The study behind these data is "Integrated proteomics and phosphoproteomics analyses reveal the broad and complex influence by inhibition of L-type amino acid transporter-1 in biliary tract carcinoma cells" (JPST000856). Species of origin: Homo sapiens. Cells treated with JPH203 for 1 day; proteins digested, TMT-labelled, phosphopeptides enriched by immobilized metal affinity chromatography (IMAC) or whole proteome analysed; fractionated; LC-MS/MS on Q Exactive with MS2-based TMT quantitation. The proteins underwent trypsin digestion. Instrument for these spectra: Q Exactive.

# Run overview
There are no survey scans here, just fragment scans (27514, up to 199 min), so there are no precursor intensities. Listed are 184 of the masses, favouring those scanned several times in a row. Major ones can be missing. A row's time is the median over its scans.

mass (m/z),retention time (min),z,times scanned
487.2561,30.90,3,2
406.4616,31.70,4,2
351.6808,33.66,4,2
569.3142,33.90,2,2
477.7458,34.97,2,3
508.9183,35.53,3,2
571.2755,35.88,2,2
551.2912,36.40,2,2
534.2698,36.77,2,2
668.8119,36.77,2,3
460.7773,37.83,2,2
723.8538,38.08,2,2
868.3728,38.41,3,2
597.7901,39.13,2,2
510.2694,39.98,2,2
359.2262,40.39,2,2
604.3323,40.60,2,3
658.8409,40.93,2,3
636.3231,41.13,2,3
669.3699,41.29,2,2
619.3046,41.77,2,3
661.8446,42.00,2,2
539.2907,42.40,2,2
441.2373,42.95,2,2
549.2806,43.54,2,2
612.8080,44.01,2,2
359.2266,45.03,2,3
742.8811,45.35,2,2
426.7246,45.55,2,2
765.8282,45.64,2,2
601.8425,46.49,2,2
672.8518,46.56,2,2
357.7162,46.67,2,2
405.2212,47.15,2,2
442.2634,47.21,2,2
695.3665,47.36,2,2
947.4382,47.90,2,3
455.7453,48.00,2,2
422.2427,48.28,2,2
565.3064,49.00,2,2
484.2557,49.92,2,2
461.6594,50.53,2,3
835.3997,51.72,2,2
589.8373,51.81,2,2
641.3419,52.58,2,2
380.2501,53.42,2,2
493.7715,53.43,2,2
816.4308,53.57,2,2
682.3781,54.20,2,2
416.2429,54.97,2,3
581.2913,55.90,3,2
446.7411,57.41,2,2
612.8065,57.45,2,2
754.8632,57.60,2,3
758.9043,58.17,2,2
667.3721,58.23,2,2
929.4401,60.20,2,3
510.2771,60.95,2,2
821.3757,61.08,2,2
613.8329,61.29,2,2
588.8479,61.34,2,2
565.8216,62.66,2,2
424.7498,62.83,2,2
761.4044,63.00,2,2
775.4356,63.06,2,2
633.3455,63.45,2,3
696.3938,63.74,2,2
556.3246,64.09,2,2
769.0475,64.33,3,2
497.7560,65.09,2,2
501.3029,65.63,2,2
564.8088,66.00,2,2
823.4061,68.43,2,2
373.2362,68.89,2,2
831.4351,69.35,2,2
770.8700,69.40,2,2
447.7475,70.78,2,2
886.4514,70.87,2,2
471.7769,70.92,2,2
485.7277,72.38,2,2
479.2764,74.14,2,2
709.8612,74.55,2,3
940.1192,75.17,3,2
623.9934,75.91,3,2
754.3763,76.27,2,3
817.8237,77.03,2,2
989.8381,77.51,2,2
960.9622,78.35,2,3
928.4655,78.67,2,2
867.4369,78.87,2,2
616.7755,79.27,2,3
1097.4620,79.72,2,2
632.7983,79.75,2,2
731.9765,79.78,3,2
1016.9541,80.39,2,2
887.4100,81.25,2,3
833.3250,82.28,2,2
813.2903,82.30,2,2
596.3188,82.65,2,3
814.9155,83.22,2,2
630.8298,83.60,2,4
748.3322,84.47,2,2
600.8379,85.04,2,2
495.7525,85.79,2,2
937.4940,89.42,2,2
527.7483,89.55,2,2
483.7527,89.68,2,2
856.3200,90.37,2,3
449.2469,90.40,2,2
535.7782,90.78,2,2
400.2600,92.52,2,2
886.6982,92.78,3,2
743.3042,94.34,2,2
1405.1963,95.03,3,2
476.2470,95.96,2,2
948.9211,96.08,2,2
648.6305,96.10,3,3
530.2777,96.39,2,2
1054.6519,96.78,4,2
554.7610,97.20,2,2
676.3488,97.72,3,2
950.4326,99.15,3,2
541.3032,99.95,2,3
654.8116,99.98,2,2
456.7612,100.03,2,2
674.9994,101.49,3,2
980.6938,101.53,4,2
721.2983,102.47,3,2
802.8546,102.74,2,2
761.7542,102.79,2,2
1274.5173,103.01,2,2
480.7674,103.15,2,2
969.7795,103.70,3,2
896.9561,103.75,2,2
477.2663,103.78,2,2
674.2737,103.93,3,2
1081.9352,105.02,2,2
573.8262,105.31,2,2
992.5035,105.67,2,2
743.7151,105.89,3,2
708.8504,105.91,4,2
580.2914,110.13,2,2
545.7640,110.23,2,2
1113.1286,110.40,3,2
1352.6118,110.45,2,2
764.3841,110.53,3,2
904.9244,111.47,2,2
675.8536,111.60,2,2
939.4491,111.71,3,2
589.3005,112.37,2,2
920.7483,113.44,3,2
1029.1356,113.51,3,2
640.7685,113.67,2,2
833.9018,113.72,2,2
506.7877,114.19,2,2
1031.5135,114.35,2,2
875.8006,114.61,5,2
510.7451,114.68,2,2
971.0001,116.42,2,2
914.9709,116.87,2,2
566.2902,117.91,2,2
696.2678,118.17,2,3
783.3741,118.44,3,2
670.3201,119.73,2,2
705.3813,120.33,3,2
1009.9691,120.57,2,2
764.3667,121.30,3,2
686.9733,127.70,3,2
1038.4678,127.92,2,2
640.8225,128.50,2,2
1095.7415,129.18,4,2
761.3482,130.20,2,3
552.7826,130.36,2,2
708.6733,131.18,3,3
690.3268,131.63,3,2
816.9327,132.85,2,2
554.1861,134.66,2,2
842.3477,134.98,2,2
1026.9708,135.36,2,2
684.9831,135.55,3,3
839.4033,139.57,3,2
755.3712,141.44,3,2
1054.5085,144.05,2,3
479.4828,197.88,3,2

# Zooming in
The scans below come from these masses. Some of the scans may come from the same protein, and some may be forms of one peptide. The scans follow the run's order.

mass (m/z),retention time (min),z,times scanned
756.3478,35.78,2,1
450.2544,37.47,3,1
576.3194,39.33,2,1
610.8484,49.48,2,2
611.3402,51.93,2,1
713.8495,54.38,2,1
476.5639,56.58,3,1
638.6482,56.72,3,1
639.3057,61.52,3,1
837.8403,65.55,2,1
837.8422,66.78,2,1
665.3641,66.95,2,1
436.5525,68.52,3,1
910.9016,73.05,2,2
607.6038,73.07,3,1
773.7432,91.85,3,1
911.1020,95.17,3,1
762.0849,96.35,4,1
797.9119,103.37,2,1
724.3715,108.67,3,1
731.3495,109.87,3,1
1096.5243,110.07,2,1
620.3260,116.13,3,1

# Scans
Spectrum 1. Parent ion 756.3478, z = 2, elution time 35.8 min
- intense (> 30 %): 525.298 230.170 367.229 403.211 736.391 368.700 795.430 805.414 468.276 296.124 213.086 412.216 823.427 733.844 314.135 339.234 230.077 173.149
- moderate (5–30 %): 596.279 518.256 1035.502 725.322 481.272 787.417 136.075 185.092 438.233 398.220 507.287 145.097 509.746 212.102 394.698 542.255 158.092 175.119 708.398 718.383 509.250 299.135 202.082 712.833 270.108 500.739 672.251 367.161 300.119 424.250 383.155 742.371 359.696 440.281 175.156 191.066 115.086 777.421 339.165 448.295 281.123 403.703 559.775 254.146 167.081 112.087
Ranked matches:
1. [+229.1629]-HTGPNSPDTANDG (confident)
Explained peaks:
191.066 y2
367.229 b1
468.276 b2
525.298 b3
736.391 b5
823.427 b6
412.216 b6^2+
1035.502 b8
518.256 b8^2+
672.251 y7-NH3
507.287 b3-H2O
718.383 b5-H2O
805.414 b6-H2O
403.211 b6-H2O^2+
403.703 b6-NH3^2+
509.250 b8-H2O^2+
509.746 b8-NH3^2+
559.775 b9-H2O^2+
339.234 a1
440.281 a2
708.398 a5
795.430 a6
167.081 int(SP-H2O)
185.092 int(SP)
202.082 int(NS)
212.102 int(PN)
213.086 int(PD)
230.077 int(ND)
281.123 int(PNS-H2O)
296.124 int(PDT-H2O)
299.135 int(PNS)
300.119 int(SPD)
314.135 int(PDT)
230.170 cleaved tag

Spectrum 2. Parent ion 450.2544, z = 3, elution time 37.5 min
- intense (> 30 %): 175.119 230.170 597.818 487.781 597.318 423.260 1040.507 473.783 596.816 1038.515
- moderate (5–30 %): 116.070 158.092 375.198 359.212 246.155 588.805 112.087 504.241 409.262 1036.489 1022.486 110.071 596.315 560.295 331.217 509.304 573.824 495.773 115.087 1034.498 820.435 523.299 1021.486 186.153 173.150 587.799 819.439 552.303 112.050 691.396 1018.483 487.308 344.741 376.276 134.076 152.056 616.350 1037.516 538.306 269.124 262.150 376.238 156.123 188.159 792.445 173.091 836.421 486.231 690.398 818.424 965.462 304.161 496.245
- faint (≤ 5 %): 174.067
Ranked matches:
1. [+229.1629]-EK[+229.1629]EEAER (likely)
2. [+229.1629]-EEK[+229.1629]EEAR (unlikely)
More than one peptide fits the precursor and some of the fragments.
Explained peaks (best match):
175.119 y1
304.161 y2
375.198 y3
504.241 y4
495.773 y6^2+
359.212 b1
423.260 b3^2+
487.781 b4^2+
523.299 b5^2+
158.092 y1-NH3
486.231 y4-H2O
331.217 a1
616.350 int(K[+229.1629]EE)
112.087 immonium R-NH3
230.170 cleaved tag

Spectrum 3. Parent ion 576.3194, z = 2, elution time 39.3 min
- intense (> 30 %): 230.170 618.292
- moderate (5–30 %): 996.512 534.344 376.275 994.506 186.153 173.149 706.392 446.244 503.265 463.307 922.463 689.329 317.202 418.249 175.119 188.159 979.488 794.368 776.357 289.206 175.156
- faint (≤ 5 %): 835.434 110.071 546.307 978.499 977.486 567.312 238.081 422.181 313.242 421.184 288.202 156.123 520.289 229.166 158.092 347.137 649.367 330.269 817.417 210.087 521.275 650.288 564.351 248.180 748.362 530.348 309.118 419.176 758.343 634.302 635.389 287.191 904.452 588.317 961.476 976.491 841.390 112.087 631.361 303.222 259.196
Ranked matches:
1. [+229.1629]-SQ[+0.9840]GDASK[+229.1629] (confident)
Explained peaks:
376.275 y1
463.307 y2
534.344 y3
649.367 y4
706.392 y5
835.434 y6
317.202 b1
446.244 b2
503.265 b3
618.292 b4
689.329 b5
776.357 b6
631.361 y4-H2O
817.417 y6-H2O
758.343 b6-H2O
289.206 a1
418.249 a2
748.362 a6
567.312 p-H2O^2+
230.170 cleaved tag

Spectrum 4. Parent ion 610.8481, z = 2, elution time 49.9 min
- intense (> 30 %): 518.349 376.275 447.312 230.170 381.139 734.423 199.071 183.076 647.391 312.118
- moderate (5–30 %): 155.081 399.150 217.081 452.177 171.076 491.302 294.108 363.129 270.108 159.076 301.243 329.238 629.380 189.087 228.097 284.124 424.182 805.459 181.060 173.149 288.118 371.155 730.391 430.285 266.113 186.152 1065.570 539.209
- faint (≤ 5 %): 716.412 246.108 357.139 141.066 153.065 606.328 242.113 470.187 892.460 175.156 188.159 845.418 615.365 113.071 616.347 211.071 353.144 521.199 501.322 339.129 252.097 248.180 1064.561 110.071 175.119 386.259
Ranked matches:
1. [+229.1629]-VTANN[+0.9840]DK[+229.1629] (confident)
Explained peaks:
376.275 y1
491.302 y2
606.328 y3
892.460 y6
329.238 b1
430.285 b2
501.322 b3
615.365 b4
730.391 b5
845.418 b6
301.243 a1
230.170 cleaved tag

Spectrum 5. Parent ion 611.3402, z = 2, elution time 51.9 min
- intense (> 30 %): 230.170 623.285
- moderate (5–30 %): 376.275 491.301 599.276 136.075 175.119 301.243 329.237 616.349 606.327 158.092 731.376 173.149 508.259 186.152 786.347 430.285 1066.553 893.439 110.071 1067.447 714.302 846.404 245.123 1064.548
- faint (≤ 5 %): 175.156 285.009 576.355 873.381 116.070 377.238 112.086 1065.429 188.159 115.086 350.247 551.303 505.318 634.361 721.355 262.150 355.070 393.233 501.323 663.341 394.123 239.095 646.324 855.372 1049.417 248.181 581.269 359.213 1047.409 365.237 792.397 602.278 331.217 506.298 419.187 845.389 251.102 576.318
Compared with scan 4, the neutral mass is about 0.98 Da heavier. The peaks in common include scan 4's b1, b2, b3, y1, y2 and y3. Shifted by that mass: scan 4's b4 to 616.349, b5 to 731.376, b6 to 846.404, y6 to 893.439.
Ranked matches:
1. [+229.1629]-VTAN[+0.9840]N[+0.9840]DK[+229.1629] (confident)
Explained peaks:
376.275 y1
491.301 y2
606.327 y3
721.355 y4
792.397 y5
893.439 y6
329.237 b1
430.285 b2
501.323 b3
616.349 b4
731.376 b5
846.404 b6
301.243 a1
230.170 cleaved tag

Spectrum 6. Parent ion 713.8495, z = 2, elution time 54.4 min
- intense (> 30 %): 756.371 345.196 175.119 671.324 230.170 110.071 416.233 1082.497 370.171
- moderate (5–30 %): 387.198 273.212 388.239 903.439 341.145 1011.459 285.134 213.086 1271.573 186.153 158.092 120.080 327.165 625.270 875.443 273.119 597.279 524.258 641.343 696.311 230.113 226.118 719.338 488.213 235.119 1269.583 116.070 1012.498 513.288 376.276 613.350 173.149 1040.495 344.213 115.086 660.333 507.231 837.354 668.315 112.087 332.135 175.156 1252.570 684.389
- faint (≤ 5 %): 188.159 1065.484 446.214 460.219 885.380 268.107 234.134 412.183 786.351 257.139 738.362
Ranked matches:
1. [+229.1629]-DAPQDFHPDR (confident)
Explained peaks:
175.119 y1
387.198 y3
524.258 y4
671.324 y5
786.351 y6
1011.459 y8
1082.497 y9
345.196 b1
416.233 b2
513.288 b3
641.343 b4
756.371 b5
903.439 b6
1040.495 b7
1252.570 b9
158.092 y1-NH3
273.119 y2-NH3
370.171 y3-NH3
507.231 y4-NH3
738.362 b5-H2O
388.239 a2
613.350 a4
875.443 a6
1012.498 a7
213.086 int(PD)
226.118 int(PQ)
235.119 int(HP)
257.139 int(FH-CO)
285.134 int(FH)
341.145 int(PQD)
412.183 int(APQD)
488.213 int(PQDF)
625.270 int(PQDFH)
110.071 immonium H
112.087 immonium R-NH3
120.080 immonium F
230.170 cleaved tag

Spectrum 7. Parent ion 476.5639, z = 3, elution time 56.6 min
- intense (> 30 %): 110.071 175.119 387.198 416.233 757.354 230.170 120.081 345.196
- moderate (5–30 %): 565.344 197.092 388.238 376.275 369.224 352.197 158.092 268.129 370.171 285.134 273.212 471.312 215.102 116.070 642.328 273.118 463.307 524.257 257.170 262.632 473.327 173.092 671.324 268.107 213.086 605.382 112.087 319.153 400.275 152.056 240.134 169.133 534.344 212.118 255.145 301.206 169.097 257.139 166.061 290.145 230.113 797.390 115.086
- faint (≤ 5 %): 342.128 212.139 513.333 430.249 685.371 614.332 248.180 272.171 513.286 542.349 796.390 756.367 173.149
Relative to scan 6, the neutral mass is about 0.99 Da heavier. Shared peaks include scan 6's b1, b2, b3, y1, y3, y4 and y5. Moved by the same mass: scan 6's b4 to 642.328, b5 to 757.354.
Ranked matches:
1. [+229.1629]-DAPQ[+0.9840]DFHPDR (confident)
Explained peaks:
175.119 y1
290.145 y2
387.198 y3
524.257 y4
262.632 y4^2+
671.324 y5
345.196 b1
416.233 b2
513.286 b3
642.328 b4
757.354 b5
158.092 y1-NH3
273.118 y2-NH3
370.171 y3-NH3
388.238 a2
614.332 a4
169.097 int(AP)
213.086 int(PD)
257.139 int(FH-CO)
285.134 int(FH)
342.128 int(PQ[+0.9840]D)
110.071 immonium H
112.087 immonium R-NH3
120.081 immonium F
230.170 cleaved tag

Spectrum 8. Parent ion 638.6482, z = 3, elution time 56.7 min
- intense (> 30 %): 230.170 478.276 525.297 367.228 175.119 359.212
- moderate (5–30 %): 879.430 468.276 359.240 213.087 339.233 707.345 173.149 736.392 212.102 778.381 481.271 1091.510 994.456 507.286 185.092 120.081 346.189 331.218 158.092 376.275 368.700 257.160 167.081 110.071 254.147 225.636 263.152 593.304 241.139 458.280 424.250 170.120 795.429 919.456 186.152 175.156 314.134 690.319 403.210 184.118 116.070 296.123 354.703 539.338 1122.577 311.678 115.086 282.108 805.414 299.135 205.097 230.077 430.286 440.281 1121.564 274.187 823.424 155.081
Against scan 1, this peptide measures about 402.24 Da heavier. The peaks in common include that scan's b1, b2, b3, b5 and b6. Shifted by that mass: that scan's y2 to 593.304 (y5 here).
Ranked matches:
1. [+229.1629]-HTGPNSPDTANDGFVR (confident)
Explained peaks:
175.119 y1
274.187 y2
478.276 y4
593.304 y5
707.345 y6
778.381 y7
879.430 y8
994.456 y9
1091.510 y10
367.228 b1
184.118 b1^2+
468.276 b2
525.297 b3
263.152 b3^2+
311.678 b4^2+
736.392 b5
368.700 b5^2+
823.424 b6
158.092 y1-NH3
257.160 y2-NH3
690.319 y6-NH3
225.636 b2-H2O^2+
507.286 b3-H2O
254.147 b3-H2O^2+
805.414 b6-H2O
403.210 b6-H2O^2+
339.233 a1
440.281 a2
795.429 a6
155.081 int(GP)
167.081 int(SP-H2O)
185.092 int(SP)
205.097 int(GF)
212.102 int(PN)
213.087 int(PD)
230.077 int(ND)
296.123 int(PDT-H2O)
299.135 int(PNS)
314.134 int(PDT)
110.071 immonium H
120.081 immonium F
230.170 cleaved tag

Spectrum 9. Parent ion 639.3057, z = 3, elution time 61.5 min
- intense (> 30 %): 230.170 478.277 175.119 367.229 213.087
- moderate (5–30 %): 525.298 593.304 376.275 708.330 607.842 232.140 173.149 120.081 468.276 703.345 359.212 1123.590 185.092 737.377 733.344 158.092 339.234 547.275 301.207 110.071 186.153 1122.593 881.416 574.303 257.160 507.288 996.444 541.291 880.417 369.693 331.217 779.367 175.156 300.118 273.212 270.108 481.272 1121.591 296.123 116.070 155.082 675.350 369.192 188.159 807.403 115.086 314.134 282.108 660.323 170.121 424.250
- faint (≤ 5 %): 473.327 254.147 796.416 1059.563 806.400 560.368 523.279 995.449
Relative to scan 8, this peptide measures about 1.97 Da heavier. Recurring here: scan 8's b1, b2, b3, y1, y4 and y5.
Ranked matches:
1. [+229.1629]-HTGPN[+0.9840]SPDTAN[+0.9840]DGFVR (confident)
Explained peaks:
175.119 y1
478.277 y4
593.304 y5
708.330 y6
779.367 y7
880.417 y8
995.449 y9
367.229 b1
468.276 b2
525.298 b3
737.377 b5
369.192 b5^2+
158.092 y1-NH3
257.160 y2-NH3
507.288 b3-H2O
254.147 b3-H2O^2+
806.400 b6-H2O
339.234 a1
270.108 int(GPN[+0.9840])
282.108 int(PN[+0.9840]S-H2O)
296.123 int(PDT-H2O)
300.118 int(PN[+0.9840]S)
314.134 int(PDT)
110.071 immonium H
120.081 immonium F
230.170 cleaved tag

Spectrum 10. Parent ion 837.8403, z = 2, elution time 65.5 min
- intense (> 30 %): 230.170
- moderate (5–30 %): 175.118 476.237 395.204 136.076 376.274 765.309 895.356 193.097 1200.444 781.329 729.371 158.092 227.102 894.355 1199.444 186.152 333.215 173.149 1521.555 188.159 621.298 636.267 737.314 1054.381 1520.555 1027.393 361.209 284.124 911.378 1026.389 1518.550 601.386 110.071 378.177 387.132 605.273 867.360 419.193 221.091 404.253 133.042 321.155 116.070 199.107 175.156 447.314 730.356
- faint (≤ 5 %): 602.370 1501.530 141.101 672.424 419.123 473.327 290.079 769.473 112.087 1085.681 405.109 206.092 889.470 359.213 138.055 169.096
Ranked matches:
1. [+229.1629]-MDC[+57.0215]Q[+0.9840]EC[+57.0215]PEGYR (confident)
Explained peaks:
175.118 y1
395.204 y3
621.298 y5
781.329 y6
1199.444 y9
361.209 b1
476.237 b2
636.267 b3
765.309 b4
894.355 b5
1054.381 b6
158.092 y1-NH3
321.155 y2-NH3
378.177 y3-NH3
333.215 a1
737.314 a4
1026.389 a6
284.124 int(PEG)
387.132 int(EC[+57.0215]P)
405.109 int(DC[+57.0215]Q[+0.9840])
419.123 int(C[+57.0215]Q[+0.9840]E)
112.087 immonium R-NH3
133.042 immonium C(cam)
136.076 immonium Y
230.170 cleaved tag
1027.393 a6 iso1
1200.444 y9 iso1

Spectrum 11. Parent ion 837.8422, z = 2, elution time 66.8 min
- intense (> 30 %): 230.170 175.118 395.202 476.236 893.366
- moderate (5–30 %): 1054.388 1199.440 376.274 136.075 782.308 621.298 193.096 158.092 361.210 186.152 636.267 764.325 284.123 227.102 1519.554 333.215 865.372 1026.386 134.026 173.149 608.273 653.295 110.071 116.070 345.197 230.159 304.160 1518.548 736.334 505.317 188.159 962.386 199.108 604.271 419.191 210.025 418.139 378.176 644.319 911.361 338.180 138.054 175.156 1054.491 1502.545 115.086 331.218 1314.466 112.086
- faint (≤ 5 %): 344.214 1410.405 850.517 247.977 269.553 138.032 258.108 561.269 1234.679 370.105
Ranked matches: unassigned

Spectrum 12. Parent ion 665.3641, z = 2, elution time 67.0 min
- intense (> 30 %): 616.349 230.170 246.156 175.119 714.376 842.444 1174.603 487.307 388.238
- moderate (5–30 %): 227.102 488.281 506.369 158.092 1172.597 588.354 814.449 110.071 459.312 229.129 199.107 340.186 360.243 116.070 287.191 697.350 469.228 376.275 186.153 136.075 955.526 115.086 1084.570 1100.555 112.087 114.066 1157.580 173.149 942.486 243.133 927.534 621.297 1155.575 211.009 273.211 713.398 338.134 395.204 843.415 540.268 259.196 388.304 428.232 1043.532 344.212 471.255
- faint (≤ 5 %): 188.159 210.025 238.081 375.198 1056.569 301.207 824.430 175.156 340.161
Ranked matches:
1. [+229.1629]-GTVEPQ[+0.9840]LEAR (confident)
Explained peaks:
175.119 y1
246.156 y2
375.198 y3
488.281 y4
714.376 y6
843.415 y7
942.486 y8
1043.532 y9
287.191 b1
388.238 b2
487.307 b3
616.349 b4
713.398 b5
842.444 b6
955.526 b7
1084.570 b8
158.092 y1-NH3
229.129 y2-NH3
471.255 y4-NH3
697.350 y6-NH3
824.430 b6-H2O
259.196 a1
360.243 a2
459.312 a3
588.354 a4
814.449 a6
927.534 a7
1056.569 a8
199.107 int(EP-CO)
227.102 int(EP)
243.133 int(Q[+0.9840]L)
340.186 int(PQ[+0.9840]L)
469.228 int(EPQ[+0.9840]L)
540.268 int(PQ[+0.9840]LEA)
112.087 immonium R-NH3
230.170 cleaved tag

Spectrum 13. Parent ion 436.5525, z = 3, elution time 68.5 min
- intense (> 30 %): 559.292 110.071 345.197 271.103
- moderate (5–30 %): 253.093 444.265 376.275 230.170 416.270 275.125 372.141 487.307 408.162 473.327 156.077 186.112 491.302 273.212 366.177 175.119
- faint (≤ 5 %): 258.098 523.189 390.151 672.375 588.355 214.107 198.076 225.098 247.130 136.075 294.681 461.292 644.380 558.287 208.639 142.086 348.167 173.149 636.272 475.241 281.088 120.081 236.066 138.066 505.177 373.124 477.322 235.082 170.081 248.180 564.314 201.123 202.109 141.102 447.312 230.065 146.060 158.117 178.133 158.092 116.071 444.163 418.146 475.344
Ranked matches:
1. [+229.1629]-DVDIIDHHD (confident)
Explained peaks:
271.103 y2
408.162 y3
523.189 y4
636.272 y5
345.197 b1
444.265 b2
559.292 b3
672.375 b4
253.093 y2-H2O
390.151 y3-H2O
505.177 y4-H2O
366.177 y6-H2O^2+
416.270 a2
644.380 a4
247.130 int(HH-CO)
275.125 int(HH)
110.071 immonium H
230.170 cleaved tag

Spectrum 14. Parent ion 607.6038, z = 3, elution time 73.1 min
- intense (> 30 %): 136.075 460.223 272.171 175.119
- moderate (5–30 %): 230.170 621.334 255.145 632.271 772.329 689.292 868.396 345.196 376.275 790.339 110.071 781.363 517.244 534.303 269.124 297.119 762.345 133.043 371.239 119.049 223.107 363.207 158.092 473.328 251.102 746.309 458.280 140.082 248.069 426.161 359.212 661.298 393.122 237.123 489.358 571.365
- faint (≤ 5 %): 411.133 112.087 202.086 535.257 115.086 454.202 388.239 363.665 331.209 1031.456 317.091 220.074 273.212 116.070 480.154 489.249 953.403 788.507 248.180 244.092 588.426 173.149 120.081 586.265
Ranked matches:
1. [+229.1629]-DN[+0.9840]GN[+0.9840]GTYSC[+57.0215]SYVPR (confident)
Explained peaks:
175.119 y1
272.171 y2
371.239 y3
534.303 y4
621.334 y5
781.363 y6
868.396 y7
1031.456 y8
345.196 b1
460.223 b2
517.244 b3
632.271 b4
689.292 b5
790.339 b6
953.403 b7
158.092 y1-NH3
255.145 y2-NH3
586.265 y10-H2O^2+
772.329 b6-H2O
489.249 a3
661.298 a5
762.345 a6
220.074 int(SC[+57.0215]-CO)
223.107 int(YS-CO)
248.069 int(SC[+57.0215])
251.102 int(YS)
393.122 int(YSC[+57.0215]-H2O)
411.133 int(YSC[+57.0215])
112.087 immonium R-NH3
133.043 immonium C(cam)
136.075 immonium Y
230.170 cleaved tag

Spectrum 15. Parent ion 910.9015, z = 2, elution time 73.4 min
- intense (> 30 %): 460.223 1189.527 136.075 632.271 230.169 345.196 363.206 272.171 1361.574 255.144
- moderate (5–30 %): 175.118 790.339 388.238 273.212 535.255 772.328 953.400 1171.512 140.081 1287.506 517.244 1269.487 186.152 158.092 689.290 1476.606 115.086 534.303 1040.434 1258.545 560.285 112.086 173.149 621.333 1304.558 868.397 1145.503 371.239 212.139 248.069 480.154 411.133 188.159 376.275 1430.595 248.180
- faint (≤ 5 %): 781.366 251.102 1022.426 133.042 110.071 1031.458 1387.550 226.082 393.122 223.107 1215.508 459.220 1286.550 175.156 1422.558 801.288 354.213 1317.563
The same neutral mass as scan 14, in a different charge state and at about the same time. Recurring here: that scan's y1, y2, y3, y4, y5, y6, y7 and y8.
Ranked matches:
1. [+229.1629]-DN[+0.9840]GN[+0.9840]GTYSC[+57.0215]SYVPR (confident)
Explained peaks:
175.118 y1
272.171 y2
371.239 y3
534.303 y4
621.333 y5
781.366 y6
868.397 y7
1031.458 y8
1189.527 y10
1304.558 y11
1361.574 y12
1476.606 y13
345.196 b1
460.223 b2
517.244 b3
632.271 b4
689.290 b5
790.339 b6
953.400 b7
1040.434 b8
1287.506 b10
158.092 y1-NH3
255.144 y2-NH3
354.213 y3-NH3
1171.512 y10-H2O
1286.550 y11-H2O
772.328 b6-H2O
1022.426 b8-H2O
1269.487 b10-H2O
223.107 int(YS-CO)
248.069 int(SC[+57.0215])
251.102 int(YS)
393.122 int(YSC[+57.0215]-H2O)
411.133 int(YSC[+57.0215])
112.086 immonium R-NH3
133.042 immonium C(cam)
136.075 immonium Y
230.169 cleaved tag

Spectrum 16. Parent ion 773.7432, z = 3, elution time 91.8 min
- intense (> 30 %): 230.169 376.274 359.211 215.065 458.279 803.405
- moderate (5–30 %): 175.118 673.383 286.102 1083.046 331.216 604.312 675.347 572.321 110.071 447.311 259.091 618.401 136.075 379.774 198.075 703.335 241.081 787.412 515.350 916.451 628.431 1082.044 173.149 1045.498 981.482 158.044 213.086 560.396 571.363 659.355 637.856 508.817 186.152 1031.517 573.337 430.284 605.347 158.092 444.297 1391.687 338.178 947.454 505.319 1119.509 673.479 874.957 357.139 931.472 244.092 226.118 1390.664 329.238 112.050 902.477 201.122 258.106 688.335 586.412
Ranked matches:
1. [+229.1629]-EVNSQEEEEEELLRK[+229.1629] (confident)
Explained peaks:
376.274 y1
379.774 y4^2+
444.297 y5^2+
508.817 y6^2+
573.337 y7^2+
637.856 y8^2+
931.472 y13^2+
359.211 b1
458.279 b2
572.321 b3
659.355 b4
787.412 b5
916.451 b6
1045.498 b7
515.350 y2-NH3
628.431 y3-NH3
331.216 a1
430.284 a2
230.169 cleaved tag

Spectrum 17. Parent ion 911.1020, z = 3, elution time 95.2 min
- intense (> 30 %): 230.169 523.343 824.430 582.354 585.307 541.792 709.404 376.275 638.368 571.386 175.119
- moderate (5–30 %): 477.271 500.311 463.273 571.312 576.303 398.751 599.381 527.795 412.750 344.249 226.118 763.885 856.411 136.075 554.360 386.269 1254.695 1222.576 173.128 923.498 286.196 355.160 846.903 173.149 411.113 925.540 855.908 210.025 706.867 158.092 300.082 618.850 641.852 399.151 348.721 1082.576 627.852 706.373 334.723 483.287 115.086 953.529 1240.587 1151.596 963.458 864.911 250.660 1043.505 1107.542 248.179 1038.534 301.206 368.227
Ranked matches:
1. [+229.1629]-RNVPQEESLEDS[+79.9663]DVDADFK[+229.1629] (confident)
Explained peaks:
376.275 y1
523.343 y2
638.368 y3
709.404 y4
824.430 y5
923.498 y6
1038.534 y7
386.269 b1
500.311 b2
250.660 b2^2+
599.381 b3
348.721 b4^2+
412.750 b5^2+
953.529 b6
477.271 b6^2+
1082.576 b7
541.792 b7^2+
585.307 b8^2+
641.852 b9^2+
706.373 b10^2+
763.885 b11^2+
1107.542 y8-H3PO4
1222.576 y9-H3PO4
483.287 b2-NH3
582.354 b3-NH3
1151.596 b8-H2O
576.303 b8-H2O^2+
855.908 b13-H3PO4^2+
571.386 a3
925.540 a6
226.118 int(PQ)
355.160 int(PQE)
230.169 cleaved tag
856.411 b13-H3PO4^2+ iso1

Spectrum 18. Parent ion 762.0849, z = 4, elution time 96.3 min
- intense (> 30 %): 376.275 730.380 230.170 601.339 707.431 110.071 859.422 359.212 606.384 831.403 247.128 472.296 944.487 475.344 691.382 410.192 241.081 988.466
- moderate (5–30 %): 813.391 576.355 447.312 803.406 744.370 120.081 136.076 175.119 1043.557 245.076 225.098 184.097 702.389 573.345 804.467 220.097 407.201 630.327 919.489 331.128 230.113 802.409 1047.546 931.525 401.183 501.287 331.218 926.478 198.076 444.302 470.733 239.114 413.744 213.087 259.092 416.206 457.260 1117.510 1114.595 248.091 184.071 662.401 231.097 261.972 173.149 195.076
Ranked matches:
1. [+229.1629]-ELEEEEENS[+79.9663]DEDELDSHTMVK[+229.1629] (likely)
2. [+229.1629]-ELEEEEENSDEDELDS[+79.9663]HTMVK[+229.1629] (unlikely)
Positional isomers that this scan does not fully resolve.
Explained peaks (best match):
376.275 y1
475.344 y2
606.384 y3
707.431 y4
931.525 y6
359.212 b1
472.296 b2
601.339 b3
730.380 b4
859.422 b5
988.466 b6
1117.510 b7
413.744 y5-H2O^2+
457.260 y6-H2O^2+
331.218 a1
444.302 a2
573.345 a3
702.389 a4
225.098 int(SH)
231.097 int(EE-CO)
239.114 int(HT)
241.081 int(EE-H2O)
245.076 int(DE)
259.092 int(EE)
110.071 immonium H
230.170 cleaved tag

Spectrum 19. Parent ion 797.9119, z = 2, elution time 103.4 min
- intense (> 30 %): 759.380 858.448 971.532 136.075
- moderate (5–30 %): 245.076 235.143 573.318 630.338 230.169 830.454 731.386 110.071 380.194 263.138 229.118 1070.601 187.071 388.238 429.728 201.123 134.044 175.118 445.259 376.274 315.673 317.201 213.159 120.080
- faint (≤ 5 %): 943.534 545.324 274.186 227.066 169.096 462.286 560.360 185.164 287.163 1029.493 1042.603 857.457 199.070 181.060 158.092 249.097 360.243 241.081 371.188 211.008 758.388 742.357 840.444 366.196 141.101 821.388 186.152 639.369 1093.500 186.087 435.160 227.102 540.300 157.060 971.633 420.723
Ranked matches:
1. [+229.1629]-SAGQGEVLVYVED (confident)
Explained peaks:
134.044 y1
317.201 b1
388.238 b2
445.259 b3
573.318 b4
630.338 b5
759.380 b6
858.448 b7
971.532 b8
1070.601 b9
245.076 y2-H2O
742.357 b6-NH3
840.444 b7-H2O
360.243 a2
545.324 a4
731.386 a6
830.454 a7
943.534 a8
1042.603 a9
158.092 int(GQ-CO)
185.164 int(VL-CO)
186.087 int(GQ)
187.071 int(GE)
201.123 int(EV-CO)
213.159 int(VL)
229.118 int(EV)
235.143 int(VY-CO)
263.138 int(VY)
136.075 immonium Y
230.169 cleaved tag

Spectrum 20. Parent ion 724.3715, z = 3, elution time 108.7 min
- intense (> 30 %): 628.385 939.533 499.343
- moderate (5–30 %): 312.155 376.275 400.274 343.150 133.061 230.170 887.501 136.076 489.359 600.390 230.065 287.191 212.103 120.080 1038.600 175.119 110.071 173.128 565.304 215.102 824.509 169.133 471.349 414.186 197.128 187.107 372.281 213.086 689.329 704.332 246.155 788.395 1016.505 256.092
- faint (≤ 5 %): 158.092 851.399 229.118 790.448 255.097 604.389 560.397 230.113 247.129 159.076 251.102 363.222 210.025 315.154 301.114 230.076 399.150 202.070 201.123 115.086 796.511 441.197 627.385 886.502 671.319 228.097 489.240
Ranked matches:
1. [+229.1629]-GLVEPVDVVDNADGTQTVN (probable)
Explained peaks:
133.061 y1
287.191 b1
400.274 b2
499.343 b3
628.385 b4
824.509 b6
939.533 b7
1038.600 b8
215.102 y2-NH3
372.281 a2
471.349 a3
600.390 a4
796.511 a6
159.076 int(GT)
169.133 int(PV-CO)
173.128 int(TV-CO)
197.128 int(PV)
201.123 int(TV)
212.103 int(TQ-H2O)
229.118 int(VE)
230.076 int(DN)
230.113 int(TQ)
301.114 int(DNA)
312.155 int(PVD)
441.197 int(EPVD)
230.170 cleaved tag

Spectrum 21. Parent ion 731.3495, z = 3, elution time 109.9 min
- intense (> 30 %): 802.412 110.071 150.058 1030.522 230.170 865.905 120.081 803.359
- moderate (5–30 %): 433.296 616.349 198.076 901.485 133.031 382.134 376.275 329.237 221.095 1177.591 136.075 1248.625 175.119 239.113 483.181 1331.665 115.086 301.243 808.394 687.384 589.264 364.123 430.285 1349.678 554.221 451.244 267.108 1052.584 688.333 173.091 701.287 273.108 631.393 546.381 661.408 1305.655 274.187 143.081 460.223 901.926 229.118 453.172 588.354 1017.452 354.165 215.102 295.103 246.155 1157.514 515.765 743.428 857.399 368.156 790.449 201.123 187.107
Ranked matches:
1. [+229.1629]-VTGEADVEFATHEDAVAAM (confident)
Explained peaks:
150.058 y1
221.095 y2
329.237 b1
430.285 b2
616.349 b4
687.384 b5
802.412 b6
901.485 b7
1030.522 b8
1177.591 b9
1248.625 b10
1349.678 b11
808.394 b13^2+
865.905 b14^2+
1331.665 b11-H2O
301.243 a1
588.354 a4
115.086 int(AA-CO)
143.081 int(AA)
173.091 int(AT)
187.107 int(DV-CO)
201.123 int(VE-CO)
215.102 int(DV)
229.118 int(VE)
239.113 int(TH)
267.108 int(HE)
364.123 int(HED-H2O)
368.156 int(THE)
382.134 int(HED)
453.172 int(HEDA)
483.181 int(THED)
110.071 immonium H
120.081 immonium F
230.170 cleaved tag

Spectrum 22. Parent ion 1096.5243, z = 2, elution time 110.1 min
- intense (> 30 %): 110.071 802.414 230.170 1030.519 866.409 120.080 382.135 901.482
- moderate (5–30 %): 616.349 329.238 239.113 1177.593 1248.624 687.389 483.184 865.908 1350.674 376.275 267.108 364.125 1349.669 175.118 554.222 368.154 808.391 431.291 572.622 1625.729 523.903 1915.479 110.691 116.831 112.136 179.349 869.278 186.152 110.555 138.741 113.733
The same neutral mass as scan 21, at another charge and at about the same time. Recurring here: scan 21's b6, b7, b8, b9, b10, b11, b13^2+ and b14^2+.
Ranked matches:
1. [+229.1629]-VTGEADVEFATHEDAVAAM (confident)
Explained peaks:
329.238 b1
616.349 b4
687.389 b5
802.414 b6
901.482 b7
1030.519 b8
1177.593 b9
1248.624 b10
1349.669 b11
808.391 b13^2+
865.908 b14^2+
239.113 int(TH)
267.108 int(HE)
364.125 int(HED-H2O)
368.154 int(THE)
382.135 int(HED)
483.184 int(THED)
110.071 immonium H
120.080 immonium F
230.170 cleaved tag
1350.674 b11 iso1

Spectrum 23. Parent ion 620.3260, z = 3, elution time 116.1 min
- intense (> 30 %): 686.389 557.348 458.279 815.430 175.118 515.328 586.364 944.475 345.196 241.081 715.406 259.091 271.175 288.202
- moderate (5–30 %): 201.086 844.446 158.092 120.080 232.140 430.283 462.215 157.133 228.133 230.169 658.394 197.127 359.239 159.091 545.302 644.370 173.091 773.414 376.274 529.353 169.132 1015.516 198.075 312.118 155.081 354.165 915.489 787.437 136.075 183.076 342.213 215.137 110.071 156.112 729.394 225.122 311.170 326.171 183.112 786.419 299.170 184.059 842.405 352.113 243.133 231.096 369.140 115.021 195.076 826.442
Ranked matches:
1. [+229.1629]-DLVEEEAEEAGVALR (confident)
Explained peaks:
175.118 y1
288.202 y2
359.239 y3
515.328 y5
586.364 y6
715.406 y7
844.446 y8
915.489 y9
345.196 b1
458.279 b2
557.348 b3
686.389 b4
815.430 b5
944.475 b6
1015.516 b7
158.092 y1-NH3
271.175 y2-NH3
342.213 y3-NH3
826.442 y8-H2O
430.283 a2
529.353 a3
658.394 a4
787.437 a5
173.091 int(EA-CO)
183.076 int(EA-H2O)
201.086 int(EA)
228.133 int(AGV)
231.096 int(EE-CO)
241.081 int(EE-H2O)
259.091 int(EE)
299.170 int(AGVA)
230.169 cleaved tag

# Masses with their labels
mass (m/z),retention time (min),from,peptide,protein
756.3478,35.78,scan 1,[+229.1629]-HTGPNSPDTANDG,HNRNPH1 (or a close relative)
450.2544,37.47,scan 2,[+229.1629]-EK[+229.1629]EEAER (uncertain),"SLC4A7 (or a close relative), if the peptide is right"
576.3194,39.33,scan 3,[+229.1629]-SQ[+0.9840]GDASK[+229.1629],FLNA
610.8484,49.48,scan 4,[+229.1629]-VTANN[+0.9840]DK[+229.1629],FLNA
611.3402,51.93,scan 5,[+229.1629]-VTAN[+0.9840]N[+0.9840]DK[+229.1629],FLNA
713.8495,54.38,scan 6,[+229.1629]-DAPQDFHPDR,FLNA
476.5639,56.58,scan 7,[+229.1629]-DAPQ[+0.9840]DFHPDR,FLNA
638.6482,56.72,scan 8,[+229.1629]-HTGPNSPDTANDGFVR,HNRNPH1 (or a close relative)
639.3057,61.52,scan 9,[+229.1629]-HTGPN[+0.9840]SPDTAN[+0.9840]DGFVR,HNRNPH1 (or a close relative)
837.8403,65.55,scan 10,[+229.1629]-MDC[+57.0215]Q[+0.9840]EC[+57.0215]PEGYR,FLNA
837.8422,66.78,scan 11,unassigned,-
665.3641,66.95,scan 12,[+229.1629]-GTVEPQ[+0.9840]LEAR,FLNA
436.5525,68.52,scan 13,[+229.1629]-DVDIIDHHD,FLNA
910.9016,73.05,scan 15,[+229.1629]-DN[+0.9840]GN[+0.9840]GTYSC[+57.0215]SYVPR,FLNA
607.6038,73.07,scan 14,[+229.1629]-DN[+0.9840]GN[+0.9840]GTYSC[+57.0215]SYVPR,FLNA
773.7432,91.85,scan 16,[+229.1629]-EVNSQEEEEEELLRK[+229.1629],UIMC1
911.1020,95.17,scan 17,[+229.1629]-RNVPQEESLEDS[+79.9663]DVDADFK[+229.1629],KPNA3
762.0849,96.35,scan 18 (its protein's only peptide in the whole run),[+229.1629]-ELEEEEENS[+79.9663]DEDELDSHTMVK[+229.1629] (site uncertain),STK3 (rests on one peptide)
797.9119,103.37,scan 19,[+229.1629]-SAGQGEVLVYVED,FLNA
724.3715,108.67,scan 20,[+229.1629]-GLVEPVDVVDNADGTQTVN,FLNA
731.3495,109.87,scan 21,[+229.1629]-VTGEADVEFATHEDAVAAM,HNRNPH1 (or a close relative)
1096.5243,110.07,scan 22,[+229.1629]-VTGEADVEFATHEDAVAAM,HNRNPH1 (or a close relative)
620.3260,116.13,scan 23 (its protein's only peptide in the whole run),[+229.1629]-DLVEEEAEEAGVALR,IRAK1 (rests on one peptide)

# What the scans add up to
- Scans 1, 8, 9, 21 and 22: 3 peptides of Heterogeneous nuclear ribonucleoprotein H (HNRNPH1, P31943). These scans cover residues 99-114 and 327-345 of its 449 residues. Each could also come from a close relative.
- Scans 3, 4, 5, 6, 7, 10, 12, 13, 14, 15, 19 and 20: 9 peptides of Filamin-A (FLNA, P21333). These scans cover residues 310-322, 332-338, 377-383, 428-437, 665-674, 725-738, 922-930, 1492-1510 and 2474-2484 of its 2647 residues.